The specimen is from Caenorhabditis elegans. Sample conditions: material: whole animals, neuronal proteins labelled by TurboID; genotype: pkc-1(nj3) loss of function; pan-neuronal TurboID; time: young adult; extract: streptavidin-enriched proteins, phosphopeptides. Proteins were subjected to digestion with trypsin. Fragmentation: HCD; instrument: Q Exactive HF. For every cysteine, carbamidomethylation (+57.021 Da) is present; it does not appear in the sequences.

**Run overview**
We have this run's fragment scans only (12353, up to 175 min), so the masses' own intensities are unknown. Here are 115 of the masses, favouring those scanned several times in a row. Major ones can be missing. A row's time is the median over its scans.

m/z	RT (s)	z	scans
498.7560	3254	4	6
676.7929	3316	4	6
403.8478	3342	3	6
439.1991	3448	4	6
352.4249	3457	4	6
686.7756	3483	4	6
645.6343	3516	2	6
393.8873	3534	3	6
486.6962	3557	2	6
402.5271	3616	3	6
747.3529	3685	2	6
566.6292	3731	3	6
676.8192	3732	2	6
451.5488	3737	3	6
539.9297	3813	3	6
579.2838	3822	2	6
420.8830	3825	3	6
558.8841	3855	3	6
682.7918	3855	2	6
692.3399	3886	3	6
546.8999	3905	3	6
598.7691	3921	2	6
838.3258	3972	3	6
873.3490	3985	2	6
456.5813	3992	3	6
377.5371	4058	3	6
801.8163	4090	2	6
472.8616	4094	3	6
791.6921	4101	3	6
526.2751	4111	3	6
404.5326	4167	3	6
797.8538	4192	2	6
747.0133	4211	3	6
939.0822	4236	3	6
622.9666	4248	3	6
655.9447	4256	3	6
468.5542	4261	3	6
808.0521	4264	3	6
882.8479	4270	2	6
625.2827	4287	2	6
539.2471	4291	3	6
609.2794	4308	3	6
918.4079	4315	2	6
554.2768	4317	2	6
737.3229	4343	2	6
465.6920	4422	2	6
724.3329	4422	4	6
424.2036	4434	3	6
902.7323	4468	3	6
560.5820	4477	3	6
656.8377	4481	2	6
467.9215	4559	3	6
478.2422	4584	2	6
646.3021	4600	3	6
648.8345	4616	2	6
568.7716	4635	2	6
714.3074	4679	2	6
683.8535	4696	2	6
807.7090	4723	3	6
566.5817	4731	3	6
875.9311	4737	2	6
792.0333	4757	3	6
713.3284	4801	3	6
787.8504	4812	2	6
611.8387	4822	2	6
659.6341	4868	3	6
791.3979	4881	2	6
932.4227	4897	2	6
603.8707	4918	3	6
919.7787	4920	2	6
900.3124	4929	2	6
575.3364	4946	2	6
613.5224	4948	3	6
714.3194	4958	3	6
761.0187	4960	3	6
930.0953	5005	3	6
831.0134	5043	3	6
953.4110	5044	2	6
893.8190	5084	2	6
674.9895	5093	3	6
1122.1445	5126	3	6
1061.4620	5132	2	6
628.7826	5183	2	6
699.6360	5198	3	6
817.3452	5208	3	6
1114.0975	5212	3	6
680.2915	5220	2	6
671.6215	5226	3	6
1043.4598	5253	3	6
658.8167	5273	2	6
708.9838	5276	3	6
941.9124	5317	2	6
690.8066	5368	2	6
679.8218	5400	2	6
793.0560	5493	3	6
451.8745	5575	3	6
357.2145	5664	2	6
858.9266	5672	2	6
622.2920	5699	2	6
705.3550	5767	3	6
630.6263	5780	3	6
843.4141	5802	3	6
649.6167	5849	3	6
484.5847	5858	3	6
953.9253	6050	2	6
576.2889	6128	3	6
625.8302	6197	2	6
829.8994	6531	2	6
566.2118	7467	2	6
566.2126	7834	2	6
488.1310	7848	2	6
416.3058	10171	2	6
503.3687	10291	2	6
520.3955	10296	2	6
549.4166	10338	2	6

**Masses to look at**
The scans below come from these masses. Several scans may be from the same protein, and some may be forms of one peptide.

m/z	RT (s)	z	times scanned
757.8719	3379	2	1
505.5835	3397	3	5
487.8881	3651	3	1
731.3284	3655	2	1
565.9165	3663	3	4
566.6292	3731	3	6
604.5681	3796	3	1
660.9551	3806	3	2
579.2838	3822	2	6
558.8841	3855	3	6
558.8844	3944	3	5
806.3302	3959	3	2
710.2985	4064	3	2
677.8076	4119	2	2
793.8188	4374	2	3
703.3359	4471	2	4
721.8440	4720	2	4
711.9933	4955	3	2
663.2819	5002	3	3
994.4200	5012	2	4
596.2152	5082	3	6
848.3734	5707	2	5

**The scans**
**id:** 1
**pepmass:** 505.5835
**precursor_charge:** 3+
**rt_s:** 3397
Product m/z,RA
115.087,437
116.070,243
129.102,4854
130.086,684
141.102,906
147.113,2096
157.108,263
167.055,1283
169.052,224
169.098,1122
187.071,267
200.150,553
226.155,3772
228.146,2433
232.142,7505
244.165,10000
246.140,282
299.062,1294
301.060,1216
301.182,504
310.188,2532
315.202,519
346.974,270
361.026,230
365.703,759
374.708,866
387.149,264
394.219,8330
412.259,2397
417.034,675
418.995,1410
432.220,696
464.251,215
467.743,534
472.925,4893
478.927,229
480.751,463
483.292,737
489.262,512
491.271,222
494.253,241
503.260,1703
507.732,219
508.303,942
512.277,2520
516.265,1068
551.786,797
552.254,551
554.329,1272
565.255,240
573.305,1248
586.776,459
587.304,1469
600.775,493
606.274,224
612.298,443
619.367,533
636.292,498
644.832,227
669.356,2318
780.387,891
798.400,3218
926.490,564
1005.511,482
Interpretation: RAPS(+79.97)PKEDAAPAPK (confidence 99%)
From: Kinesin-like protein (KLP-7, Q8MYB5)
Ion assignments: {"y(1)-H2O": 129.102, "y(1)-NH3": 130.086, "int(AP-CO)": 141.102, "y(1)": 147.113, "int(AP)": 169.098, "int(DA)": 187.071, "a(2)": 200.150, "y(2)-H2O": 226.155, "b(2)": 228.146, "y(2)": 244.165, "b(5)-H3PO4 2+": 246.140, "b(6)-H3PO4 2+": 310.188, "y(3)": 315.202, "b(7)-H3PO4 2+": 374.708, "int(EDAA)": 387.149, "b(4)-H3PO4": 394.219, "y(4)": 412.259, "b(8)-H3PO4 2+": 432.220, "b(9)-H3PO4 2+": 467.743, "p-H3PO4 3+": 472.925, "y(5)": 483.292, "b(5)-H3PO4": 491.271, "b(10)-H3PO4 2+": 503.260, "y(10) 2+": 512.277, "b(11)-H3PO4 2+": 551.786, "y(6)": 554.329, "y(11)-H2O 2+": 586.776, "b(12)-H3PO4 2+": 587.304, "b(11) 2+": 600.775, "int(PKEDAA)": 612.298, "b(6)-H3PO4": 619.367, "b(12) 2+": 636.292, "y(7)": 669.356, "y(8)-H2O": 780.387, "y(8)": 798.400, "y(9)": 926.490, "b(10)-H3PO4": 1005.511}

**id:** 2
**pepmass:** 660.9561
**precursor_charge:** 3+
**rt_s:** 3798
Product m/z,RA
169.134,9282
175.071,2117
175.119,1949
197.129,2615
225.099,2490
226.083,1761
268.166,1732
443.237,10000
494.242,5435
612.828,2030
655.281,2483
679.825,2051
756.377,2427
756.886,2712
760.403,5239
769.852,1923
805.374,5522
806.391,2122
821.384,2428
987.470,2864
Interpretation: unidentified

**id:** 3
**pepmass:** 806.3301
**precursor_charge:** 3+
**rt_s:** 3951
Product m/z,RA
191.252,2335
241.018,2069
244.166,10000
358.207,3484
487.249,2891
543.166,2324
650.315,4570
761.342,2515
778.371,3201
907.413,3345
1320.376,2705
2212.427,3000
Interpretation: KAVEVNNDS(+79.97)DDNEEQYENPK (confidence 90%)
From: Serine/threonine-protein kinase VRK1 (vrk-1, Q19848)
Ion assignments: {"y(2)": 244.166, "y(3)": 358.207, "y(4)": 487.249, "y(5)": 650.315, "y(6)-NH3": 761.342, "y(6)": 778.371, "y(7)": 907.413}

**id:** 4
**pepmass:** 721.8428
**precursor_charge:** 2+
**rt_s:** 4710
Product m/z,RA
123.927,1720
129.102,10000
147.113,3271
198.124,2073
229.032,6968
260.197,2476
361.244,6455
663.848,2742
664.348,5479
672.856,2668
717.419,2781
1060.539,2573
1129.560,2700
Interpretation: KS(+79.97)SEDVGEGITLK (confidence 50%) / KSS(+79.97)EDVGEGITLK (confidence 45%)
Too few site-determining ions to place the modification firmly.
From: Serine/threonine-protein kinase VRK1 (vrk-1, Q19848)
Ion assignments (top candidate): {"y(1)-H2O": 129.102, "y(1)": 147.113, "b(2)-H3PO4": 198.124, "y(2)": 260.197, "y(3)": 361.244, "p-H3PO4 2+": 672.856, "y(7)": 717.419}

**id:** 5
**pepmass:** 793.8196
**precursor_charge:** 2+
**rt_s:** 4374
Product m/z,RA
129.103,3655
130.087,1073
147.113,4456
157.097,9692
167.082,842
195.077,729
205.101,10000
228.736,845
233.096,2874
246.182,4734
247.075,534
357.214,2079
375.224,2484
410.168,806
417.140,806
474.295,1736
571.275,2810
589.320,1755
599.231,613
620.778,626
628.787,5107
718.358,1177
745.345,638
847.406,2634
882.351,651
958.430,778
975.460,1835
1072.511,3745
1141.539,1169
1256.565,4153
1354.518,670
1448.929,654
Interpretation: TMDS(+79.97)PQEEDVEVK (confidence 99%)
From: Putative choline-phosphate cytidylyltransferase (pcyt-1, P49583)
Ion assignments: {"y(1)-H2O": 129.103, "y(1)-NH3": 130.087, "y(1)": 147.113, "a(2)": 205.101, "b(2)": 233.096, "y(2)": 246.182, "int(MD)": 247.075, "y(3)-H2O": 357.214, "y(3)": 375.224, "b(4)-H3PO4": 417.140, "y(4)": 474.295, "y(10)-H3PO4 2+": 571.275, "y(5)": 589.320, "int(PQEED)": 599.231, "y(11)-H3PO4 2+": 628.787, "y(6)": 718.358, "y(7)": 847.406, "y(8)-NH3": 958.430, "y(8)": 975.460, "y(9)": 1072.511, "y(10)-H3PO4": 1141.539, "y(11)-H3PO4": 1256.565}

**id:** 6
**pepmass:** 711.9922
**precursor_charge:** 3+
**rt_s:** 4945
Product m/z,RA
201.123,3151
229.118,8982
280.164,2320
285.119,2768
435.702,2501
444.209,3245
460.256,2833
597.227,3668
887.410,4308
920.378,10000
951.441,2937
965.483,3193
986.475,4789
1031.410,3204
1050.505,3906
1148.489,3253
Interpretation: VEKTDENAVVESTSSFS(+79.97)PK (confidence 75%) / VEKTDENAVVESTS(+79.97)SFSPK (confidence 5%) / anything else (confidence 20%)
Too few site-determining ions to place the modification firmly.
From: C2H2-type domain-containing protein (pqn-21, H2KZ82)
Ion assignments (top candidate): {"a(2)": 201.123, "b(2)": 229.118, "b(8) 2+": 444.209, "y(4)-H3PO4": 460.256, "b(8)": 887.410, "y(8)": 920.378, "y(9)-H3PO4": 951.441, "b(9)": 986.475, "y(9)-H2O": 1031.410, "y(10)-H3PO4": 1050.505, "y(10)": 1148.489}

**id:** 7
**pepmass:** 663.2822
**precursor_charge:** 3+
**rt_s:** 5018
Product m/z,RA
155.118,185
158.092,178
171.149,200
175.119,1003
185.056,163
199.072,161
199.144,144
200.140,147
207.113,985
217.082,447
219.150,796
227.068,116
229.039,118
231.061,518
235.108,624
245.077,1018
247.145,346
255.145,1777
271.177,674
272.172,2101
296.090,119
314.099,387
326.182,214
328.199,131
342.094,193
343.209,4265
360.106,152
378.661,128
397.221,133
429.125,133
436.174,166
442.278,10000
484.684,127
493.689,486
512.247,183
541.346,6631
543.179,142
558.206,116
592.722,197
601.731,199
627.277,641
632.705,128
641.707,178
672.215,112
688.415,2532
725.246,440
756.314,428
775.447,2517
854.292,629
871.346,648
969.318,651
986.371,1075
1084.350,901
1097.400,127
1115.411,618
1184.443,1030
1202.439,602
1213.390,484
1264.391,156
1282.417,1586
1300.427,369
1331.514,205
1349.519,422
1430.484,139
Interpretation: KAAGS(+79.97)DDEDDESFVVAPR (confidence 99%)
From: DNA topoisomerase 2 top-2 (top-2, Q23670)
Ion assignments: {"y(1)-NH3": 158.092, "int(VV-CO)": 171.149, "y(1)": 175.119, "int(ES-H2O)": 199.072, "int(VV)": 199.144, "b(2)": 200.140, "int(SF-CO)": 207.113, "int(ES)": 217.082, "int(FV-CO)": 219.150, "int(DE-H2O)": 227.068, "int(DD)": 231.061, "int(SF)": 235.108, "int(DE)": 245.077, "int(FV)": 247.145, "y(2)-NH3": 255.145, "b(3)": 271.177, "y(2)": 272.172, "y(3)-NH3": 326.182, "b(4)": 328.199, "int(DDE-H2O)": 342.094, "y(3)": 343.209, "int(DDE)": 360.106, "b(8)-H3PO4 2+": 378.661, "b(5)-H3PO4": 397.221, "b(9)-H3PO4 2+": 436.174, "y(4)": 442.278, "b(10)-H3PO4 2+": 493.689, "b(6)-H3PO4": 512.247, "y(5)": 541.346, "b(11)-H3PO4 2+": 558.206, "b(12)-H3PO4 2+": 601.731, "b(7)-H3PO4": 627.277, "b(12)-H2O 2+": 641.707, "y(6)": 688.415, "b(7)": 725.246, "b(8)-H3PO4": 756.314, "y(7)": 775.447, "b(8)": 854.292, "b(9)-H3PO4": 871.346, "b(9)": 969.318, "b(10)-H3PO4": 986.371, "b(10)": 1084.350, "b(11)-H3PO4": 1115.411, "b(12)-H3PO4": 1202.439, "b(11)": 1213.390, "b(12)-H2O": 1282.417, "b(12)": 1300.427, "b(13)-H3PO4": 1349.519}

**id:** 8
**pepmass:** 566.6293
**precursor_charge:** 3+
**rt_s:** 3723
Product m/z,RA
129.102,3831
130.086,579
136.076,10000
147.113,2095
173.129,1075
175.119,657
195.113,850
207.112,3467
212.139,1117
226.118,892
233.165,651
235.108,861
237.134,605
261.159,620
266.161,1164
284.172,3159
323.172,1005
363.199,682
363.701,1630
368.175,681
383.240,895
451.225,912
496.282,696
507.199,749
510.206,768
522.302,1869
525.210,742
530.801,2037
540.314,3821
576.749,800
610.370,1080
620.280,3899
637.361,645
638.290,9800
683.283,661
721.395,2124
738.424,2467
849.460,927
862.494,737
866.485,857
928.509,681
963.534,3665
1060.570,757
Interpretation: KAS(+79.97)GTLPPQQQVVHK (confidence 90%) / KASGT(+79.97)LPPQQQVVHK (confidence 10%)
Too few site-determining ions to place the modification firmly.
From: small monomeric GTPase (ral-1, H2L0Q6)
Ion assignments (top candidate): {"y(1)-H2O": 129.102, "y(1)-NH3": 130.086, "y(1)": 147.113, "int(PP)": 195.113, "int(PQ)": 226.118, "int(VH)": 237.134, "y(2)-H2O": 266.161, "y(2)": 284.172, "int(PPQ)": 323.172, "b(7) 2+": 368.175, "y(3)": 383.240, "b(5)-H2O": 507.199, "b(5)": 525.210, "y(9) 2+": 530.801, "b(6)-H3PO4": 540.314, "y(5)": 610.370, "b(6)-H2O": 620.280, "b(7)-H3PO4": 637.361, "b(6)": 638.290, "y(6)-NH3": 721.395, "y(6)": 738.424, "y(7)-NH3": 849.460, "y(7)": 866.485, "y(8)": 963.534}

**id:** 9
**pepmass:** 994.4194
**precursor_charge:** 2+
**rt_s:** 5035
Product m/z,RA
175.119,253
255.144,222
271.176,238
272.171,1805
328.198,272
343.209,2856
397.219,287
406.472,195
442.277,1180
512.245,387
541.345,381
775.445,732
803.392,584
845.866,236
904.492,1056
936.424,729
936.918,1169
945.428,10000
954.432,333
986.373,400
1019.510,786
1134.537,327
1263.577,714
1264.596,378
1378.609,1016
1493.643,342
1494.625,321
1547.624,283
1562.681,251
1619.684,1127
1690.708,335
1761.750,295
Same neutral mass as scan 7, at another charge and at about the same time. Shared peaks include scan 7's b(3), b(4), y(1), y(2), y(3), y(4), y(5) and y(7).
Interpretation: KAAGS(+79.97)DDEDDESFVVAPR (confidence 99%)
From: DNA topoisomerase 2 top-2 (top-2, Q23670)
Ion assignments: {"y(1)": 175.119, "y(2)-NH3": 255.144, "b(3)": 271.176, "y(2)": 272.171, "b(4)": 328.198, "y(3)": 343.209, "b(5)-H3PO4": 397.219, "y(4)": 442.277, "b(6)-H3PO4": 512.245, "y(5)": 541.345, "y(7)": 775.445, "y(16)-H3PO4 2+": 845.866, "y(8)": 904.492, "p-H3PO4 2+": 945.428, "b(10)-H3PO4": 986.373, "y(9)": 1019.510, "y(10)": 1134.537, "y(11)": 1263.577, "y(12)": 1378.609, "y(13)": 1493.643, "b(15)-H3PO4": 1547.624, "y(14)-H3PO4": 1562.681, "y(15)-H3PO4": 1619.684, "y(16)-H3PO4": 1690.708, "y(17)-H3PO4": 1761.750}

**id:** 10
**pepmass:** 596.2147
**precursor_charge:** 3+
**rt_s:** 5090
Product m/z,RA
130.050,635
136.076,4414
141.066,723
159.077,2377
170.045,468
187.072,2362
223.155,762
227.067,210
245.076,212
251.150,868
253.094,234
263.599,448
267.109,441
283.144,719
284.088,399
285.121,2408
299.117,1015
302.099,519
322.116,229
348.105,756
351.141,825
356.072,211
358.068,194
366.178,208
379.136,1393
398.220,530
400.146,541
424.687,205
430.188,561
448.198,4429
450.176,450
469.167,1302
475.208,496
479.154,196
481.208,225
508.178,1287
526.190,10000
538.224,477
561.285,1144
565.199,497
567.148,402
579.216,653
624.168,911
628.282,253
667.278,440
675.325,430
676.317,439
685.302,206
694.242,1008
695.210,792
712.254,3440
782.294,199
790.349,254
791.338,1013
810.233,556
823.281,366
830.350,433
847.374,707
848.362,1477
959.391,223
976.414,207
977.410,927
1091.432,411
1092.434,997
Interpretation: unknown

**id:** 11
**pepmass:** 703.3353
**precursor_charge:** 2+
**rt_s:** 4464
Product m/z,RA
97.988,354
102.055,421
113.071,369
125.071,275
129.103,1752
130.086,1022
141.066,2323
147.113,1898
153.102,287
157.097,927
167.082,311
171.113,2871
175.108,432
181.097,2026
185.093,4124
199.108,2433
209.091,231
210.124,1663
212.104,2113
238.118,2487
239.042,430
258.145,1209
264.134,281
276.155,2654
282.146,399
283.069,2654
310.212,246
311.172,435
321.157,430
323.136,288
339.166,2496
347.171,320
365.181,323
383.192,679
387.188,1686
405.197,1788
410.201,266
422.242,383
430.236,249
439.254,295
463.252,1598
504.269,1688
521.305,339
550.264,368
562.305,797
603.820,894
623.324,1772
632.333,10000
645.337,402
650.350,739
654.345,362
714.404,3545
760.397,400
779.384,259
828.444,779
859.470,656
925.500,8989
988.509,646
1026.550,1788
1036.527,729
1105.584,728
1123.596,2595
Interpretation: TT(+79.97)PTPNPIVEEK (confidence 98%)
From: BSD domain-containing protein (C16C2.4, A0A2K5ATM8)
Ion assignments: {"imm. E": 102.055, "y(1)-H2O": 129.103, "y(1)-NH3": 130.086, "y(1)": 147.113, "int(PT-CO)": 171.113, "int(PT-H2O)": 181.097, "b(2)-H3PO4": 185.093, "int(PT)": 199.108, "int(PN)": 212.104, "y(2)-H2O": 258.145, "y(2)": 276.155, "b(3)-H3PO4": 282.146, "b(2)": 283.069, "int(PIV)": 310.212, "b(4)-H3PO4": 383.192, "y(3)-H2O": 387.188, "y(3)": 405.197, "int(PTPN)": 410.201, "int(PNPI)": 422.242, "int(PIVE)": 439.254, "y(8) 2+": 463.252, "y(4)": 504.269, "int(PNPIV)": 521.305, "y(10) 2+": 562.305, "y(11)-H3PO4 2+": 603.820, "int(PNPIVE)": 650.350, "p-H3PO4 2+": 654.345, "y(6)": 714.404, "y(7)": 828.444, "y(8)": 925.500, "y(9)": 1026.550, "y(10)-H2O": 1105.584, "y(10)": 1123.596}

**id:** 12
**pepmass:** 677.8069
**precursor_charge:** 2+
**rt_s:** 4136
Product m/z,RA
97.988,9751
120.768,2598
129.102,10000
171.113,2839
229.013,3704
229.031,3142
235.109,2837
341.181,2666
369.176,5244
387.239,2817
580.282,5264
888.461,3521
Interpretation: AVS(+79.97)EPM(+15.99)IQAANK (confidence 60%) / anything else (confidence 40%)
From: Ricin B-type lectin domain-containing protein (vps-13d, A0A2K5ATR5), if the peptide is right
Ion assignments: {"y(1)-H2O": 129.102, "b(2)": 171.113, "b(4)-H3PO4": 369.176, "y(8)": 888.461}

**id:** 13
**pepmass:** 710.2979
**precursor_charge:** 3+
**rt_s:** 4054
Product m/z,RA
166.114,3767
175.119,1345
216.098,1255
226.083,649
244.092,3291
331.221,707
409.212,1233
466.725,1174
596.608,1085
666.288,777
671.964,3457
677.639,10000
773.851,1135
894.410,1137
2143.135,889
Interpretation: NEIETGRDS(+79.97)DDEELDRR (confidence 55%) / NEIET(+79.97)GRDSDDEELDRR (confidence 30%)
Too few site-determining ions to place the modification firmly.
From: Alpha-catenin-like protein hmp-1 (hmp-1, P90947)
Ion assignments (top candidate): {"y(2) 2+": 166.114, "y(1)": 175.119, "a(2)": 216.098, "b(2)-H2O": 226.083, "b(2)": 244.092, "y(2)": 331.221, "y(6) 2+": 409.212, "y(7) 2+": 466.725, "p-H3PO4 3+": 677.639, "y(15)-H3PO4 2+": 894.410}

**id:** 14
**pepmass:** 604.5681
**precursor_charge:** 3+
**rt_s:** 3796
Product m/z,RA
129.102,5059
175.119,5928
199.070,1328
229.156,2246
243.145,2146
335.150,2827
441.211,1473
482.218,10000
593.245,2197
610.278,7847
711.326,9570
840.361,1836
Interpretation: KNS(+79.97)ESSDGSETQFCR (confidence 55%) / KNSES(+79.97)SDGSETQFCR (confidence 20%) / KNSESS(+79.97)DGSETQFCR (confidence 15%) / KNSESSDGS(+79.97)ETQFCR (confidence 5%)
Too few site-determining ions to place the modification firmly.
From: Rab3 GTPase-activating protein regulatory subunit (rbg-2, Q22670)
Ion assignments (top candidate): {"y(1)": 175.119, "b(2)": 243.145, "y(2)": 335.150, "b(4)-H3PO4": 441.211, "y(3)": 482.218, "y(4)-NH3": 593.245, "y(4)": 610.278, "y(5)": 711.326, "y(6)": 840.361}

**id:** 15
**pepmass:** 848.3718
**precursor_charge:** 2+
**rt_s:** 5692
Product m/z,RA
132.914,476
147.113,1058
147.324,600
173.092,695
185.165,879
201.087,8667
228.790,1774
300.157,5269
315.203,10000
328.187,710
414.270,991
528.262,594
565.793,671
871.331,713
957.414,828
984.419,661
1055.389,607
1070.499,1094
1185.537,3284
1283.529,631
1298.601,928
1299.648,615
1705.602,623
Interpretation: AEVIDLS(+79.97)DDDEVPAK (confidence 99%)
From: DNA topoisomerase 2 top-2 (top-2, Q23670)
Ion assignments: {"y(1)": 147.113, "a(2)": 173.092, "b(2)": 201.087, "b(3)": 300.157, "y(3)": 315.203, "int(VID)": 328.187, "y(4)": 414.270, "b(5)": 528.262, "y(9)-H3PO4": 957.414, "y(9)": 1055.389, "y(10)-H3PO4": 1070.499, "y(11)-H3PO4": 1185.537, "y(11)": 1283.529, "y(12)-H3PO4": 1298.601}

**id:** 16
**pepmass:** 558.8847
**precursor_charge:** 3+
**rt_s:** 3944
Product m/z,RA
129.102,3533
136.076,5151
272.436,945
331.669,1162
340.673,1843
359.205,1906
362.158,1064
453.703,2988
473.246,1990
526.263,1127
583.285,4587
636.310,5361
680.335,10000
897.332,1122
Interpretation: YHGHS(+79.97)MSDPGTSYR (confidence 30%) / YHGHSMS(+79.97)DPGTSYR (confidence 25%) / anything else (confidence 45%)
Too few site-determining ions to place the modification firmly.
From: Probable pyruvate dehydrogenase E1 component subunit alpha, mitochondrial (pdha-1, P52899), if the peptide is right
Ion assignments (top candidate): {"imm. Y": 136.076, "y(6)-H2O 2+": 331.669, "y(6) 2+": 340.673, "y(4)": 526.263, "y(5)": 583.285, "y(6)": 680.335, "b(8)-H3PO4": 897.332}

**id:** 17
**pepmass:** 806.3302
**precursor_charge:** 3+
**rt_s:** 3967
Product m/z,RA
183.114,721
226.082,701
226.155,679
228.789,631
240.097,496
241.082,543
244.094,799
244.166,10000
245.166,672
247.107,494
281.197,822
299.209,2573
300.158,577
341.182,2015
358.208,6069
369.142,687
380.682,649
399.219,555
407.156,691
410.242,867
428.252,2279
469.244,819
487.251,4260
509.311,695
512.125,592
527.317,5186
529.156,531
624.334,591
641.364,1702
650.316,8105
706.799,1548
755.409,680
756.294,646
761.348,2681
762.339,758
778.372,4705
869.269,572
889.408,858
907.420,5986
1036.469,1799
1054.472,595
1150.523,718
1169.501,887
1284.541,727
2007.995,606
The same precursor as scan 3 and at about the same time. The peaks in common include scan 3's y(2), y(3), y(4), y(5), y(6) and y(7).
Interpretation: KAVEVNNDS(+79.97)DDNEEQYENPK (confidence 99%)
From: Serine/threonine-protein kinase VRK1 (vrk-1, Q19848)
Ion assignments: {"b(2)-NH3": 183.114, "int(NE-H2O)": 226.082, "y(2)-H2O": 226.155, "int(NE)": 244.094, "y(2)": 244.166, "b(3)-H2O": 281.197, "b(3)": 299.209, "int(AVE)": 300.158, "y(3)-NH3": 341.182, "y(3)": 358.208, "y(6)-H2O 2+": 380.682, "int(YEN)": 407.156, "b(4)-H2O": 410.242, "b(4)": 428.252, "y(4)-H2O": 469.244, "y(4)": 487.251, "b(5)-H2O": 509.311, "b(5)": 527.317, "b(6)-NH3": 624.334, "b(6)": 641.364, "y(5)": 650.316, "b(13)-H3PO4 2+": 706.799, "b(7)": 755.409, "y(6)-NH3": 761.348, "y(6)": 778.372, "y(7)-H2O": 889.408, "y(7)": 907.420, "y(8)": 1036.469, "b(10)-H3PO4": 1054.472, "y(9)": 1150.523, "b(11)-H3PO4": 1169.501}

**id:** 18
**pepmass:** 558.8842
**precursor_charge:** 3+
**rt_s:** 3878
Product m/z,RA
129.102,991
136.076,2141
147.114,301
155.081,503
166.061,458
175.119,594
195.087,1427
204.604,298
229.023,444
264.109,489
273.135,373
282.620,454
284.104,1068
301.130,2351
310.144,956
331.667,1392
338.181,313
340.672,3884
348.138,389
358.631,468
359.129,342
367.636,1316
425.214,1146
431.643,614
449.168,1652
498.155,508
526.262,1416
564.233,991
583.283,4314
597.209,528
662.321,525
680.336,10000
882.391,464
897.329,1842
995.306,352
Interpretation: YHGHS(+79.97)MSDPGTSYR (confidence 99%)
From: Probable pyruvate dehydrogenase E1 component subunit alpha, mitochondrial (pdha-1, P52899)
Ion assignments: {"imm. Y": 136.076, "int(PG)": 155.081, "y(1)": 175.119, "int(HG)": 195.087, "a(2)": 273.135, "b(5)-H3PO4 2+": 282.620, "b(2)": 301.130, "y(6)-H2O 2+": 331.667, "y(2)": 338.181, "y(6) 2+": 340.672, "b(6)-H3PO4 2+": 348.138, "y(3)": 425.214, "b(7)-H2O 2+": 431.643, "b(8)-H3PO4 2+": 449.168, "b(8) 2+": 498.155, "y(4)": 526.262, "b(5)-H3PO4": 564.233, "y(5)": 583.283, "y(6)-H2O": 662.321, "y(6)": 680.336, "y(8)": 882.391, "b(8)-H3PO4": 897.329, "b(8)": 995.306}

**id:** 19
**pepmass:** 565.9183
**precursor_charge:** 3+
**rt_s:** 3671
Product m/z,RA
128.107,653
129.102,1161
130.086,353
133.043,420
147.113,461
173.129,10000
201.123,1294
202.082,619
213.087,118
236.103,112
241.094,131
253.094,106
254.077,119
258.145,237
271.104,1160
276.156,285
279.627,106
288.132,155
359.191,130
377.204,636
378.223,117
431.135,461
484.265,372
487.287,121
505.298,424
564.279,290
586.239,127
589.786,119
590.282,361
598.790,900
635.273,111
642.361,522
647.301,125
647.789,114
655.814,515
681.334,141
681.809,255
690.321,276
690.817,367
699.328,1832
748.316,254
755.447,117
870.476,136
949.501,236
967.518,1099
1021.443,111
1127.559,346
Interpretation: SISNS(+79.97)CPDLHKTEK (confidence 99%)
From: Ricin B-type lectin domain-containing protein (vps-13d, A0A2K5ATR5)
Ion assignments: {"y(1)-H2O": 129.102, "y(1)-NH3": 130.086, "imm. C(cam)": 133.043, "y(1)": 147.113, "a(2)": 173.129, "b(2)": 201.123, "int(SN)": 202.082, "int(PD)": 213.087, "y(2)-H2O": 258.145, "y(2)": 276.156, "y(3)-H2O": 359.191, "y(3)": 377.204, "y(6) 2+": 378.223, "y(8) 2+": 484.265, "y(4)-H2O": 487.287, "y(4)": 505.298, "y(9) 2+": 564.279, "y(10)-H3PO4 2+": 598.790, "y(5)": 642.361, "y(10) 2+": 647.789, "y(11)-H3PO4 2+": 655.814, "y(12)-H3PO4 2+": 699.328, "y(12) 2+": 748.316, "y(6)": 755.447, "y(7)": 870.476, "y(8)-H2O": 949.501, "y(8)": 967.518, "y(9)": 1127.559}

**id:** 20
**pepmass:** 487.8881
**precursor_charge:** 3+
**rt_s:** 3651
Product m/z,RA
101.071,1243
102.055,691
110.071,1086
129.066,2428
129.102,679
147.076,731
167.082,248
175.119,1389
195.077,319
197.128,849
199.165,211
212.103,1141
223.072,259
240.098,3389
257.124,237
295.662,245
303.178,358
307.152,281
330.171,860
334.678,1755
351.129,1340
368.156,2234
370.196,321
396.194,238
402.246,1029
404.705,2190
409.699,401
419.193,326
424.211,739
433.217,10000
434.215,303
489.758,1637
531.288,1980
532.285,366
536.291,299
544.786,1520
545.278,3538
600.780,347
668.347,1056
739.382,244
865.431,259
Interpretation: EQQLGS(+79.97)AHEVQR (confidence 99%)
From: Spectrin alpha chain (spc-1, Q21408)
Ion assignments: {"imm. Q": 101.071, "a(1)": 102.055, "imm. H": 110.071, "y(1)": 175.119, "b(2)-H2O": 240.098, "int(QQ)": 257.124, "y(2)": 303.178, "y(5) 2+": 334.678, "b(3)-H2O": 368.156, "y(6) 2+": 370.196, "y(3)": 402.246, "y(7)-H3PO4 2+": 404.705, "y(8)-H3PO4 2+": 433.217, "y(9)-H3PO4 2+": 489.758, "y(4)": 531.288, "y(5)": 668.347, "y(6)": 739.382, "y(8)-H3PO4": 865.431}

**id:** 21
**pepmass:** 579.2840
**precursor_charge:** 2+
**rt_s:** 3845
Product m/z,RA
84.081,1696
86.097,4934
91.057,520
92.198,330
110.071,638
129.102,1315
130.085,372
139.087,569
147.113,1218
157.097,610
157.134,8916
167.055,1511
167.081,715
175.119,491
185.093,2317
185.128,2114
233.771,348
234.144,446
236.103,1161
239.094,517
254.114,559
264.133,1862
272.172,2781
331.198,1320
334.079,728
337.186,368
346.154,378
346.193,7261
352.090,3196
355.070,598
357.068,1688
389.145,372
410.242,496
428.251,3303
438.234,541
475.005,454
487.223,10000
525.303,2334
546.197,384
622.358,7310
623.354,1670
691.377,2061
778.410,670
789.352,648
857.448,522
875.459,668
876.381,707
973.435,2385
Interpretation: ALPSS(+79.97)PPPPSK (confidence 99%)
From: 5'-3' exoribonuclease 1 (xrn-1, Q9BHK7)
Ion assignments: {"imm. K-NH3": 84.081, "imm. L/I": 86.097, "y(1)-H2O": 129.102, "y(1)-NH3": 130.085, "y(1)": 147.113, "int(PS-CO)": 157.097, "a(2)": 157.134, "int(PS-H2O)": 167.081, "int(PS)": 185.093, "b(2)": 185.128, "y(2)": 234.144, "y(3)": 331.198, "int(PSS(+79.97)-H2O)": 334.079, "y(7)-H3PO4 2+": 346.193, "int(PSS(+79.97))": 352.090, "y(4)-H2O": 410.242, "y(4)": 428.251, "b(5)-H3PO4": 438.234, "y(9) 2+": 487.223, "y(5)": 525.303, "int(PSS(+79.97)PP)": 546.197, "y(6)": 622.358, "y(7)-H3PO4": 691.377, "y(8)-H3PO4": 778.410, "y(7)": 789.352, "y(9)-H3PO4": 875.459, "y(8)": 876.381, "y(9)": 973.435}

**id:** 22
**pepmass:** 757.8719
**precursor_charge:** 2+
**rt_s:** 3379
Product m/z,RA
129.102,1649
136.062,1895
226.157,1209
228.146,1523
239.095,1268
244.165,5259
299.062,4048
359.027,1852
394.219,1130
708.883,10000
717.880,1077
Interpretation: RAPS(+79.97)PKEDAAPAPK (confidence 60%) / anything else (confidence 40%)
From: Kinesin-like protein (KLP-7, Q8MYB5), if the peptide is right
Ion assignments: {"y(1)-H2O": 129.102, "y(2)-H2O": 226.157, "b(2)": 228.146, "y(2)": 244.165, "b(4)-H3PO4": 394.219, "p-H3PO4 2+": 708.883}

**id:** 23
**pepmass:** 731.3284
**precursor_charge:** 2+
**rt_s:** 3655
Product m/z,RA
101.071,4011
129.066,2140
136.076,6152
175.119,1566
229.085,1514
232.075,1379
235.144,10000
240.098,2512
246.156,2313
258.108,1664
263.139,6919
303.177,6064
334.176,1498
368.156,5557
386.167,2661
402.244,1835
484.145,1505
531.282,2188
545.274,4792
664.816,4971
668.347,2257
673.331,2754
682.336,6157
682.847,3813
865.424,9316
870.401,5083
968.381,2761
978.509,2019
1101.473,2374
The same neutral mass as scan 20, in a different charge state and at about the same time. Shared peaks include that scan's y(1), y(2), y(3) and y(5).
Interpretation: EQQLGS(+79.97)AHEVQR (confidence 99%)
From: Spectrin alpha chain (spc-1, Q21408)
Ion assignments: {"imm. Q": 101.071, "y(1)": 175.119, "b(2)-H2O": 240.098, "b(2)": 258.108, "y(2)": 303.177, "b(3)-H2O": 368.156, "b(3)": 386.167, "y(3)": 402.244, "y(5)": 668.347, "p-H3PO4 2+": 682.336, "y(8)-H3PO4": 865.424, "y(9)-H3PO4": 978.509}

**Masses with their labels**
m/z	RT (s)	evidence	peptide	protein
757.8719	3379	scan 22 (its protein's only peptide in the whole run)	RAPS(+79.97)PKEDAAPAPK (uncertain)	KLP-7, if the peptide is right (rests on one peptide)
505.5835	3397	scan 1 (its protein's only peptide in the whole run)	RAPS(+79.97)PKEDAAPAPK	KLP-7 (rests on one peptide)
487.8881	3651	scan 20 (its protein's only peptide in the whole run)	EQQLGS(+79.97)AHEVQR	spc-1 (rests on one peptide)
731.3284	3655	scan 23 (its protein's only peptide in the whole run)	EQQLGS(+79.97)AHEVQR	spc-1 (rests on one peptide)
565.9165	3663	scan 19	SISNS(+79.97)CPDLHKTEK	vps-13d
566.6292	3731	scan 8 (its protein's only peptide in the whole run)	KAS(+79.97)GTLPPQQQVVHK (site uncertain)	ral-1 (rests on one peptide)
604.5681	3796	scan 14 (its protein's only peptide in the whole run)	KNS(+79.97)ESSDGSETQFCR (site uncertain)	rbg-2 (rests on one peptide)
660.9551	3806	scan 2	unassigned	-
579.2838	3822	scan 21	ALPSS(+79.97)PPPPSK	xrn-1
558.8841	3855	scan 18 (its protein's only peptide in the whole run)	YHGHS(+79.97)MSDPGTSYR	pdha-1 (rests on one peptide)
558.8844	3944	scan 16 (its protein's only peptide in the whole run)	YHGHS(+79.97)MSDPGTSYR (only a guess)	pdha-1, if the peptide is right (rests on one peptide)
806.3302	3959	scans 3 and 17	KAVEVNNDS(+79.97)DDNEEQYENPK	vrk-1
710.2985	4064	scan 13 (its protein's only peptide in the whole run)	NEIETGRDS(+79.97)DDEELDRR (site uncertain)	hmp-1 (rests on one peptide)
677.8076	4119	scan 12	AVS(+79.97)EPM(+15.99)IQAANK (uncertain)	vps-13d, if the peptide is right
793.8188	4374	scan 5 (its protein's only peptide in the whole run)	TMDS(+79.97)PQEEDVEVK	pcyt-1 (rests on one peptide)
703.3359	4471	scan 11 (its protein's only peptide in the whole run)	TT(+79.97)PTPNPIVEEK	C16C2.4 (rests on one peptide)
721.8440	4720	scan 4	KS(+79.97)SEDVGEGITLK (site uncertain)	vrk-1
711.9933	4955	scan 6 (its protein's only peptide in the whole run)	VEKTDENAVVESTSSFS(+79.97)PK (site uncertain)	pqn-21 (rests on one peptide)
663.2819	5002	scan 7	KAAGS(+79.97)DDEDDESFVVAPR	top-2
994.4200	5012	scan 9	KAAGS(+79.97)DDEDDESFVVAPR	top-2
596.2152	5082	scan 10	unassigned	-
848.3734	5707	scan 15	AEVIDLS(+79.97)DDDEVPAK	top-2

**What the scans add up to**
- Scans 3, 4 and 17: 2 peptides of Serine/threonine-protein kinase VRK1 (vrk-1, Q19848). These scans cover residues 382-401 and 522-534 of its 610 residues.
- Scans 7, 9 and 15: 2 peptides of DNA topoisomerase 2 top-2 (top-2, Q23670). These scans cover residues 1383-1397 and 1466-1483 of its 1520 residues.